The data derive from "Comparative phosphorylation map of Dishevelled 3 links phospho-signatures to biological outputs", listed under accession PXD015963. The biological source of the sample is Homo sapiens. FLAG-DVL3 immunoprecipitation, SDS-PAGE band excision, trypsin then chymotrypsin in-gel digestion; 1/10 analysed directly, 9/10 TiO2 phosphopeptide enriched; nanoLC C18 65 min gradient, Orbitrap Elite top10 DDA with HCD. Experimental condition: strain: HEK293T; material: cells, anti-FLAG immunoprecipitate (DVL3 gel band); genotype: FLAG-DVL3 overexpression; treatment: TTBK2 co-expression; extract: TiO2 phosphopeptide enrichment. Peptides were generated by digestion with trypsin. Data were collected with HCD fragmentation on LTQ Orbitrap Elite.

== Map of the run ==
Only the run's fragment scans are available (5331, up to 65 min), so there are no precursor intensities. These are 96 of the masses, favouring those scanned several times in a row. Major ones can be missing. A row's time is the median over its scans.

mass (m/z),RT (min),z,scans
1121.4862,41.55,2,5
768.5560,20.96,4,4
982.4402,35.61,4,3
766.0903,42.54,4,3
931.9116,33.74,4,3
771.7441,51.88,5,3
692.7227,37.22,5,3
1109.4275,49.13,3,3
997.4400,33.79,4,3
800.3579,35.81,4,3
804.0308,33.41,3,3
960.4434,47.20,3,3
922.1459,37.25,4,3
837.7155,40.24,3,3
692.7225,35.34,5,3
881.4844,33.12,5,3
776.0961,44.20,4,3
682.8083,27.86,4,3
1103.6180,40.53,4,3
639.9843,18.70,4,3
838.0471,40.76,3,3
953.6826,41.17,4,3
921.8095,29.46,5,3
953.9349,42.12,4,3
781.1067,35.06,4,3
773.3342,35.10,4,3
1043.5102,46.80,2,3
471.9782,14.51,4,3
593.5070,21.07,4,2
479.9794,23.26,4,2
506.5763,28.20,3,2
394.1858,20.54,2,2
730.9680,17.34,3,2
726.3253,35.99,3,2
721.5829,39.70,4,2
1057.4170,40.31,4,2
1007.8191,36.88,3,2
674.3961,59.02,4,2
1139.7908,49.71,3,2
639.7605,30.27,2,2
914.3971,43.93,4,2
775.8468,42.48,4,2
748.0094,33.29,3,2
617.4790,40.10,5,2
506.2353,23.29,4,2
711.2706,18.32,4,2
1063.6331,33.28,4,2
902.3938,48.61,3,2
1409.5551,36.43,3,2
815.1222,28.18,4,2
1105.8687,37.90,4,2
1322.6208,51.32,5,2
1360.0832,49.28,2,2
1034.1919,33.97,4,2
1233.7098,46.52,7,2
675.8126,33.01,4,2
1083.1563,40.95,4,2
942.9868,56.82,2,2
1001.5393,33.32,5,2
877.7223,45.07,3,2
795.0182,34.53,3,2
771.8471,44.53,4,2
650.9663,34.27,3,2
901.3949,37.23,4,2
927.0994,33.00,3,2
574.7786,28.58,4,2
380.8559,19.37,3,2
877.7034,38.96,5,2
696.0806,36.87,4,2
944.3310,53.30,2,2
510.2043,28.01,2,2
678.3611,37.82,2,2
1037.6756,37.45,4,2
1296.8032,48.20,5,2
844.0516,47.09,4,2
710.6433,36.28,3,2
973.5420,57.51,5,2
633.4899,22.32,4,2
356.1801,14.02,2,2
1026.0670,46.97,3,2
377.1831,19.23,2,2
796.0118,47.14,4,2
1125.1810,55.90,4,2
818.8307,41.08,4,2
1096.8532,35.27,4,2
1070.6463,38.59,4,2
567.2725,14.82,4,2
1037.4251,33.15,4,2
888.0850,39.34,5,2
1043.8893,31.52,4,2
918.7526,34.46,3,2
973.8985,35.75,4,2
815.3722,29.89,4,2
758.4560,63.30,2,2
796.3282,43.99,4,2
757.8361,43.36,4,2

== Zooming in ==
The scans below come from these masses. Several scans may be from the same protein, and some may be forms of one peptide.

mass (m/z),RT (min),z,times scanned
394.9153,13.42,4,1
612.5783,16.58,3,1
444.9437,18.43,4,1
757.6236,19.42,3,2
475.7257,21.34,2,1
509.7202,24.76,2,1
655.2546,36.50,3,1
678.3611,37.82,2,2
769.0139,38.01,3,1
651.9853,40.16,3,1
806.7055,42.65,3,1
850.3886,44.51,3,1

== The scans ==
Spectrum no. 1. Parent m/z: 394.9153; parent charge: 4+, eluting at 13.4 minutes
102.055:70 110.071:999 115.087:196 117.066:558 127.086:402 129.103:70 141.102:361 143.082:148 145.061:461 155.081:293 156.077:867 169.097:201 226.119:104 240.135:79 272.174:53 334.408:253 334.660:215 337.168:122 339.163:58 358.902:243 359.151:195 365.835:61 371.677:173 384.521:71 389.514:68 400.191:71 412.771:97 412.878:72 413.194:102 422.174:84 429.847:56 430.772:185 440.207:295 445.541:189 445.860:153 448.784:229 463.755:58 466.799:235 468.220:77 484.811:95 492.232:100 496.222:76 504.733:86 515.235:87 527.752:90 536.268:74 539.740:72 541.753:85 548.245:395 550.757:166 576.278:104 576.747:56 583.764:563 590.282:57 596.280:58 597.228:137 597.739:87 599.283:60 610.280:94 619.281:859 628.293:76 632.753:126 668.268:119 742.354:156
Sequence: SGPAASEHS[+79.9663]HRSHH
P(correct): 0.98
Next best: nothing close
Assigned peaks:
110.071  imm H
156.077  y1
619.281  y11-H3PO4(2+)
583.764  y10-H3PO4(2+)
117.066  a2
145.061  b2
127.086  int GP-CO
548.245  y9-H3PO4(2+)
141.102  int PA-CO
440.207  y7-H3PO4(2+)
155.081  int GP
358.902  y12(4+)
169.097  int PA
115.087  int AA-CO
359.151  y12(4+) M+1
371.677  y6-H3PO4(2+)
742.354  y6-H3PO4
143.082  int AA
597.228  y9(2+)
632.753  y10(2+)
337.168  y5(2+)
668.268  y11(2+)
226.119  int GPA
504.733  y8-H3PO4(2+)
422.174  y10(3+)
240.135  int PAA
536.268  y4
102.055  imm E

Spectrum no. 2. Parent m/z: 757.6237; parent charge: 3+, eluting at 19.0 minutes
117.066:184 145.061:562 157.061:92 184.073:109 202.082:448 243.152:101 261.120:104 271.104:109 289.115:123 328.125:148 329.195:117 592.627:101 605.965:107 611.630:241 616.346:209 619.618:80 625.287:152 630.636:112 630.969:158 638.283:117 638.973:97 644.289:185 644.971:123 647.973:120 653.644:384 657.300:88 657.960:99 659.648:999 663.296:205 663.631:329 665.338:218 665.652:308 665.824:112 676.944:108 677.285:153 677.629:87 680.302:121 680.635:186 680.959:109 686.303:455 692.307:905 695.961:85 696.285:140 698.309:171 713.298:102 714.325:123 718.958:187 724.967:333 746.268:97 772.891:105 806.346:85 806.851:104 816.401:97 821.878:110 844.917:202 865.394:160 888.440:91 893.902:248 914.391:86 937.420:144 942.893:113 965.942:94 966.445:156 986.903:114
Sequence: SGGSGSES[+79.9663]DHTTRS[+79.9663]S[+79.9663]LRGPR
P(correct): 0.30
Next best: SGGSGSES[+79.9663]DHTT[+79.9663]RS[+79.9663]SLRGPR (prob. 0.15); SGGSGSES[+79.9663]DHTT[+79.9663]RSS[+79.9663]LRGPR (prob. 0.15); SGGSGSES[+79.9663]DHT[+79.9663]TRS[+79.9663]SLRGPR (prob. 0.10)
Assigned peaks, assuming the first:
145.061  b2
202.082  b3
724.967  precursor-H3PO4(3+)
665.338  y11-H3PO4(2+)
117.066  a2
328.125  b5-H2O
714.325  y11(2+)
289.115  b4
329.195  y3
942.893  y16-H3PO4(2+)
184.073  b3-H2O
271.104  b4-H2O
806.851  y13-H3PO4(2+) M+1
261.120  a4
243.152  y4(2+)
746.268  b9-H3PO4
914.391  y15-H3PO4(2+)
806.346  y13-H3PO4(2+)

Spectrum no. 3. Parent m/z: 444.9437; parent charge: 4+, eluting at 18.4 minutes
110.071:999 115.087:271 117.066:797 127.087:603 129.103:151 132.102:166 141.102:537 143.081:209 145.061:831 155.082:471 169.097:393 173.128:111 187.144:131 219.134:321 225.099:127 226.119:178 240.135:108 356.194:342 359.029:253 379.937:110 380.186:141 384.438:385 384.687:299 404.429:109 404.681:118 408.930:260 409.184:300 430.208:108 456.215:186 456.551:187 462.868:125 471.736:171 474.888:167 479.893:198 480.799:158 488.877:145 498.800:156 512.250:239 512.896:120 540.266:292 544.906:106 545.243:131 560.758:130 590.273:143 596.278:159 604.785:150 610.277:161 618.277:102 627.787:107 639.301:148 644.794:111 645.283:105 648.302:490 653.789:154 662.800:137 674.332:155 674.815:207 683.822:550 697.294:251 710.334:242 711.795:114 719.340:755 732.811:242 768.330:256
Against scan 1, the neutral mass is about 200.11 Da heavier. The peaks in common include that scan's b2. Shifted by that mass, divided by the ion's charge: scan 1's y1 to 356.194 (y3 here), y9(2+) to 697.294 (y11(2+) here), y10(2+) to 732.811 (y12(2+) here), y10(3+) to 488.877 (y12(3+) here), y11(2+) to 768.330 (y13(2+) here).
Sequence: SGPAASEHS[+79.9663]HRSHHSL
P(correct): 0.55
Next best: SGPAASEHSHRS[+79.9663]HHSL (prob. 0.40)
Assigned peaks, assuming the first:
110.071  imm H
145.061  b2
117.066  a2
719.340  y13-H3PO4(2+)
127.087  int GP-CO
683.822  y12-H3PO4(2+)
141.102  int PA-CO
648.302  y11-H3PO4(2+)
155.082  int GP
169.097  int PA
356.194  y3
219.134  y2
409.184  y14(4+) M+1
540.266  y9-H3PO4(2+)
115.087  int AA-CO
408.930  y14(4+)
768.330  y13(2+)
697.294  y11(2+)
732.811  y12(2+)
143.081  int AA
226.119  int GPA
471.736  y8-H3PO4(2+)
132.102  y1
604.785  y10-H3PO4(2+)
488.877  y12(3+)
545.243  y14(3+) M+1
225.099  int SH
240.135  int PAA
544.906  y14(3+)

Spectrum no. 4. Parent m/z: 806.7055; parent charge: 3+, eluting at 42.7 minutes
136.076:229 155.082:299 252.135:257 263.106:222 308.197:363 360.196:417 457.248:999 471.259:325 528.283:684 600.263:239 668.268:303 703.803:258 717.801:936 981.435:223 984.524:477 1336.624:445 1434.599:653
Sequence: SHHTHPS[+79.9663]YGPPGVPPLYGPPML
P(correct): 0.40
Next best: SHHTHPSY[+79.9663]GPPGVPPLYGPPML (prob. 0.15)
Assigned peaks, assuming the first:
457.248  y4
717.801  b13(2+)
528.283  int PPLYG
1434.599  b13
984.524  y9
1336.624  b13-H3PO4
360.196  y3
308.197  int PPL
471.259  int PPLY
668.268  b12(2+)
155.082  int GP
252.135  int GPP
600.263  b5
136.076  imm Y
981.435  b18(2+)

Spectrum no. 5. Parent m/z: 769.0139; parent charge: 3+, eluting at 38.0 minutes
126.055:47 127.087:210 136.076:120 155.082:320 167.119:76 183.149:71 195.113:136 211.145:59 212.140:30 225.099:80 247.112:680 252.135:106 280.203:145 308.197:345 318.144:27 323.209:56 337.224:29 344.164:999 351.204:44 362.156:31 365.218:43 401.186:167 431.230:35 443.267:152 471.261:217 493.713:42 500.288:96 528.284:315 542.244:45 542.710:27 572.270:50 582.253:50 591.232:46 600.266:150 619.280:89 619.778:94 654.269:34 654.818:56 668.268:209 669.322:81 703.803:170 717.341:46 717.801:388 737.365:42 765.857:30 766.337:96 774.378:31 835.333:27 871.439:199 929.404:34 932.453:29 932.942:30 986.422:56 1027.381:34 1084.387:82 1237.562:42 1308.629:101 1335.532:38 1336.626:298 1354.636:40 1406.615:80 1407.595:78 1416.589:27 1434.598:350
Sequence: SHHTHPS[+79.9663]YGPPGVPPLYGPPM
P(correct): 0.95
Next best: nothing close
Assigned peaks:
344.164  y3
247.112  y2
717.801  b13(2+)
1434.598  b13
308.197  int PPL
155.082  int GP
528.284  int PPLYG
1336.626  b13-H3PO4
471.261  int PPLY
127.087  int GP-CO
668.268  b12(2+)
871.439  y8
401.186  y4
600.266  b5
195.113  int PP
136.076  imm Y
252.135  int GPP
766.337  b14(2+)
619.778  b12-H3PO4(2+) M+1
619.280  b12-H3PO4(2+)
225.099  b2
167.119  int PP-CO
183.149  int PL-CO
211.145  int PL
986.422  b9-H3PO4
582.253  b5-H2O
572.270  a5
717.341  b14-H3PO4(2+)
591.232  b10(2+)
542.244  b10-H3PO4(2+)
351.204  int PPGV
493.713  b9-H3PO4(2+)
1237.562  b12-H3PO4
1335.532  b12
431.230  int PLYG
929.404  b8-H3PO4
1027.381  b8
774.378  y7
362.156  b3
932.453  b18-H3PO4(2+)
542.710  b9(2+)
1416.589  b13-H2O
318.144  int YGP

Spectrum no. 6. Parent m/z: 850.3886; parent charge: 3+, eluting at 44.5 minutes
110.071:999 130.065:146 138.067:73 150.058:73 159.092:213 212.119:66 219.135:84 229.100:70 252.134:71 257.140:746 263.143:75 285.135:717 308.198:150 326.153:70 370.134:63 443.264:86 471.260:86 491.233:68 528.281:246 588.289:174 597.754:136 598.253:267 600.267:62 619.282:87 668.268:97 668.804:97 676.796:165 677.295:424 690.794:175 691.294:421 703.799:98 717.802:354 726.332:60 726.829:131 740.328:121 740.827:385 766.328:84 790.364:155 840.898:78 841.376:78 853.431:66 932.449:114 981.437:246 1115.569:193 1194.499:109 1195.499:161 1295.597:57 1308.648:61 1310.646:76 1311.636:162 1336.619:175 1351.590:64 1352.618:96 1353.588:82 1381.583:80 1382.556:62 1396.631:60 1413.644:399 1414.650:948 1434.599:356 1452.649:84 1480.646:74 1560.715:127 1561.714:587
Relative to scan 5, this peptide measures about 244.12 Da heavier. Recurring here: scan 5's b5, b12(2+), b13, b13(2+) and b14(2+). Shifted by that mass: that scan's y2 to 491.233 (y4 here), y3 to 588.289 (y5 here), y8 to 1115.569 (y10 here).
Sequence: SHHTHPS[+79.9663]YGPPGVPPLYGPPMLM
P(correct): 0.75
Next best: S[+79.9663]HHTHPSYGPPGVPPLYGPPMLM (prob. 0.05)
Assigned peaks, assuming the first:
110.071  imm H
1434.599  b13
717.802  b13(2+)
981.437  b18(2+)
528.281  int PPLYG
1115.569  y10
1336.619  b13-H3PO4
588.289  y5
308.198  int PPL
932.449  b18-H3PO4(2+)
668.268  b12(2+)
619.282  b12-H3PO4(2+)
471.260  int PPLY
766.328  b14(2+)
263.143  y2
150.058  y1
252.134  int GPP
326.153  int PPM
491.233  y4
600.267  b5

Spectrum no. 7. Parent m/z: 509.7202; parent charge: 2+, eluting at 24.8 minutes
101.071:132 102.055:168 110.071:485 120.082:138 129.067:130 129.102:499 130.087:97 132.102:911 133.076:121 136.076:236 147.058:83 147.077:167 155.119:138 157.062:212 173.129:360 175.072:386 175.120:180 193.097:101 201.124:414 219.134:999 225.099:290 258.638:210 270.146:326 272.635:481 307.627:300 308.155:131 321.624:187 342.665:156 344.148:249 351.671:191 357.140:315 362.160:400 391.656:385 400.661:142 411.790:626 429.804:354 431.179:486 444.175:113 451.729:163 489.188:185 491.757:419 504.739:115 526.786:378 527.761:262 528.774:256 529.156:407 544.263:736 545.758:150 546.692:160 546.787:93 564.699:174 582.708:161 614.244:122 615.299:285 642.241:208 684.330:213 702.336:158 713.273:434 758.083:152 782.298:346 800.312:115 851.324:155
Sequence: SHHS[+79.9663]LASSL
P(correct): 0.99
Next best: nothing close
Assigned peaks:
219.134  y2
132.102  y1
544.263  b5-H3PO4
431.179  b4-H3PO4
110.071  imm H
272.635  b5-H3PO4(2+)
713.273  b6
201.124  y2-H2O
529.156  b4
362.160  b3
175.072  int SS
391.656  b7-H2O(2+)
782.298  b7-H2O
357.140  b6(2+)
225.099  b2
615.299  b6-H3PO4
344.148  b3-H2O
157.062  int SS-H2O
642.241  b5
351.671  b7-H3PO4(2+)
321.624  b5(2+)
489.188  int HS[+79.9663]LA
147.077  int SS-CO
702.336  b7-H3PO4
400.661  b7(2+)
308.155  b6-H3PO4(2+)
614.244  a5
800.312  b7
444.175  b8(2+)

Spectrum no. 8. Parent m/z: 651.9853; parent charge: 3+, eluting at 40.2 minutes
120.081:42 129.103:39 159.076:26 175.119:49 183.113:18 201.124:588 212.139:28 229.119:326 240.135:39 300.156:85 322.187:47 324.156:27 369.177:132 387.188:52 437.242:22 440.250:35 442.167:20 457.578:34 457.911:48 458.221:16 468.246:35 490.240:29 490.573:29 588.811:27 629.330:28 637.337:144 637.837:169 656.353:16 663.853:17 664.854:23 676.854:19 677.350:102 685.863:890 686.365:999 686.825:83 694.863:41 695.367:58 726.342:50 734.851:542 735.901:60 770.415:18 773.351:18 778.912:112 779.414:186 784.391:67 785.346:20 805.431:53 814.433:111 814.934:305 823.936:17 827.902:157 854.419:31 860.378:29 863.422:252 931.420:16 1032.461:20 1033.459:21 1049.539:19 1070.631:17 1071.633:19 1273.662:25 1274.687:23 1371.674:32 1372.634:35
Sequence: DLASVPPELTASRQS[+79.9663]FR
P(correct): 0.80
Next best: DLASVPPELTAS[+79.9663]RQSFR (prob. 0.20)
Assigned peaks, assuming the first:
686.365  y12-H3PO4(2+) M+1
685.863  y12-H3PO4(2+)
201.124  a2
734.851  y12(2+)
229.119  b2
863.422  y15(2+)
779.414  y14-H3PO4(2+) M+1
637.837  y11-H3PO4(2+) M+1
827.902  y14(2+)
637.337  y11-H3PO4(2+)
369.177  b4-H2O
778.912  y14-H3PO4(2+)
814.433  y15-H3PO4(2+)
300.156  b3
784.391  y13(2+)
387.188  b4
726.342  y12-NH3(2+)
175.119  y1
322.187  y2
120.081  imm F
468.246  b5-H2O
854.419  y15-H2O(2+)
860.378  y6
588.811  y10-H3PO4(2+)
324.156  int PPE
159.076  int AS
1273.662  y11-H3PO4
437.242  int PPEL
1033.459  y8 M+1
1032.461  y8
773.351  y5
931.420  y7

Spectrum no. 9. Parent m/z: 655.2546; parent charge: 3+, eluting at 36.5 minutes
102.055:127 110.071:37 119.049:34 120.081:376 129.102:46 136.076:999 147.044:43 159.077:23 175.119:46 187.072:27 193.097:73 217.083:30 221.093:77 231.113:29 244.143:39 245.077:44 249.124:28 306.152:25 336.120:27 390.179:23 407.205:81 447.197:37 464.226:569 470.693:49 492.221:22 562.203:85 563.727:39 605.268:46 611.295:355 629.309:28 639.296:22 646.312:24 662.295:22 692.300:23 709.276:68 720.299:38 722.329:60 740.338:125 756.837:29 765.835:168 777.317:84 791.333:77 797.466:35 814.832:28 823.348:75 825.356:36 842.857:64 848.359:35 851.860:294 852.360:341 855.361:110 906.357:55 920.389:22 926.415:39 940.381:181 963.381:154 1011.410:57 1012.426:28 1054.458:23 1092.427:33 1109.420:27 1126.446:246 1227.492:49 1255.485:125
Sequence: YGDFRADDADEFGYS[+79.9663]R
P(correct): 0.99
Next best: nothing close
Assigned peaks:
136.076  imm Y
464.226  y4-H3PO4
120.081  imm F
611.295  y5-H3PO4
852.360  y15-H3PO4(2+) M+1
851.860  y15-H3PO4(2+)
1126.446  b10
940.381  b8
765.835  y13-H3PO4(2+)
102.055  imm E
1255.485  b11
740.338  y6-H3PO4
855.361  y7-H3PO4
562.203  y4
407.205  y3-H3PO4
221.093  b2
823.348  y14-H3PO4(2+)
193.097  a2
709.276  y5
1011.410  b9
470.693  b8(2+)
1227.492  y11-H3PO4
175.119  y1
245.077  int DE
563.727  b10(2+)
244.143  y2-H3PO4
825.356  b7
217.083  int DE-CO
814.832  y13(2+)
187.072  int AD
1109.420  b10-NH3
336.120  b3
306.152  y5-H3PO4(2+)
692.300  y12-H3PO4(2+)
159.077  int AD-CO
639.296  b5

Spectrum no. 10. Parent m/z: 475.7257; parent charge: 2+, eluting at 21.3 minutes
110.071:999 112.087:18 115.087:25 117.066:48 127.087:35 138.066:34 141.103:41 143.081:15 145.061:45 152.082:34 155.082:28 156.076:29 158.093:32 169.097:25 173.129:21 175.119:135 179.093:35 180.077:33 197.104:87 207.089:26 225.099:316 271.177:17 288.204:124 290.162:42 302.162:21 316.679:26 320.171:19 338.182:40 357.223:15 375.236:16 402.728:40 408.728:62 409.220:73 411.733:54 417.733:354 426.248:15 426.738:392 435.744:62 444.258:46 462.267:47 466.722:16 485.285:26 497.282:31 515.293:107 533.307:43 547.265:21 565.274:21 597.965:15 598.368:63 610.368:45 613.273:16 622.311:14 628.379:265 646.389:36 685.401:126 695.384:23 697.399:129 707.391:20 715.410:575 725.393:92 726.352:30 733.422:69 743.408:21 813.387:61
Sequence: HSLAS[+79.9663]SLR
P(correct): 0.75
Next best: HSLASS[+79.9663]LR (prob. 0.25)
Assigned peaks, assuming the first:
110.071  imm H
715.410  y7-H3PO4
426.738  precursor-H3PO4(2+)
225.099  b2
628.379  y6-H3PO4
175.119  y1
288.204  y2
515.293  y5-H3PO4
197.104  a2
409.220  b4
813.387  y7
444.258  y4-H3PO4
338.182  b3
158.093  y1-NH3
726.352  y6
207.089  b2-H2O
565.274  b6-H3PO4
320.171  b3-H2O
112.087  imm R-NH3
271.177  y2-NH3
613.273  y5
375.236  y3
466.722  precursor-H2O(2+)
357.223  y3-H2O

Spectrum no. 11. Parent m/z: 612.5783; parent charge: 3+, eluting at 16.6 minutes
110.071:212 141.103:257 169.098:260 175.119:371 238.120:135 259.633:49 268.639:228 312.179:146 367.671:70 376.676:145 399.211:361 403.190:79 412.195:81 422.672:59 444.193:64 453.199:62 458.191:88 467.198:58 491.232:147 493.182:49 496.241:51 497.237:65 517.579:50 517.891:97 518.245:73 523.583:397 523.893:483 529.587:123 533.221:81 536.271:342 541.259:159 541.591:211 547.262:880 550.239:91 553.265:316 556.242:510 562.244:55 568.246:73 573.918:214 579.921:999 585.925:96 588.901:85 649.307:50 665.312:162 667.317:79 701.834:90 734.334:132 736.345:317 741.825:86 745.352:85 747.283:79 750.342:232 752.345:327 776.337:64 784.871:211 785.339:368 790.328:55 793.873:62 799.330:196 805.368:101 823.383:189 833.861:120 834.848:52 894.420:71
Sequence: APS[+79.9663]ERS[+79.9663]GPAASEHSHR
P(correct): 0.99
Next best: nothing close
Assigned peaks:
579.921  precursor-H3PO4(3+)
175.119  y1
785.339  y14-H3PO4(2+)
399.211  y3
536.271  y4
752.345  y6
169.098  b2
141.103  a2
268.639  y4(2+)
110.071  imm H
823.383  y7
665.312  y5
312.179  y2
376.676  y6(2+)
238.120  b3-H3PO4
734.334  y6-H2O
833.861  y15-H3PO4(2+)
805.368  y7-H2O
701.834  y13-H3PO4(2+)
458.191  b9-H3PO4(2+)
588.901  y15(3+)
412.195  y7(2+)
403.190  y7-H2O(2+)
747.283  b7-H3PO4
894.420  y8
367.671  y6-H2O(2+)
422.672  b8-H3PO4(2+)
496.241  y9(2+)
259.633  y4-H2O(2+)

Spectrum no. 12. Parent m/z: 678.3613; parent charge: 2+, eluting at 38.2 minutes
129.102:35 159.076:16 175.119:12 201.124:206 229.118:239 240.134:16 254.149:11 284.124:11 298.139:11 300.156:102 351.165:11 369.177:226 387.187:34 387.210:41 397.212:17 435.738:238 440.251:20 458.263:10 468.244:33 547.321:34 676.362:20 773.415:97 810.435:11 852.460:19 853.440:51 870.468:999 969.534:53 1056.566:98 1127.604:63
Sequence: DLASVPPELTASR
P(correct): 0.99
Next best: nothing close
Assigned peaks:
870.468  y8
229.118  b2
435.738  y8(2+)
369.177  b4-H2O
201.124  a2
300.156  b3
1056.566  y10
773.415  y7
1127.604  y11
969.534  y9
853.440  y8-NH3
387.210  y7(2+)
387.187  b4
547.321  y5
468.244  b5-H2O
676.362  y6
852.460  y8-H2O
159.076  int AS
175.119  y1

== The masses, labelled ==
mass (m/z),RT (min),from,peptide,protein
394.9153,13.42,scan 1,SGPAASEHS[+79.9663]HRSHH,DVL3
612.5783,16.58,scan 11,APS[+79.9663]ERS[+79.9663]GPAASEHSHR,DVL3
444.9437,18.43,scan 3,SGPAASEHS[+79.9663]HRSHHSL (site uncertain),DVL3
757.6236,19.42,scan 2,SGGSGSES[+79.9663]DHTTRS[+79.9663]S[+79.9663]LRGPR (only a guess),"DVL3, if the peptide is right"
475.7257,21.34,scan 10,HSLAS[+79.9663]SLR (site uncertain),DVL3
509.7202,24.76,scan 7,SHHS[+79.9663]LASSL,DVL3
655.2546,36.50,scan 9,YGDFRADDADEFGYS[+79.9663]R,SND1
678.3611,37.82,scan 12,DLASVPPELTASR,DVL3
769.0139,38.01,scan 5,SHHTHPS[+79.9663]YGPPGVPPLYGPPM,DVL3
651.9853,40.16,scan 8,DLASVPPELTASRQS[+79.9663]FR (site uncertain),DVL3
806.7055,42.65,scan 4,SHHTHPS[+79.9663]YGPPGVPPLYGPPML (only a guess),"DVL3, if the peptide is right"
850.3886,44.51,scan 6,SHHTHPS[+79.9663]YGPPGVPPLYGPPMLM (site uncertain),DVL3

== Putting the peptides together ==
- Scans 1, 3, 5, 6, 7, 8, 10, 11 and 12: 9 peptides of Segment polarity protein dishevelled homolog DVL-3 (DVL3, Q92997). These scans cover residues 620-668 and 686-702 of its 716 residues. Scans 2 and 4 may belong here too.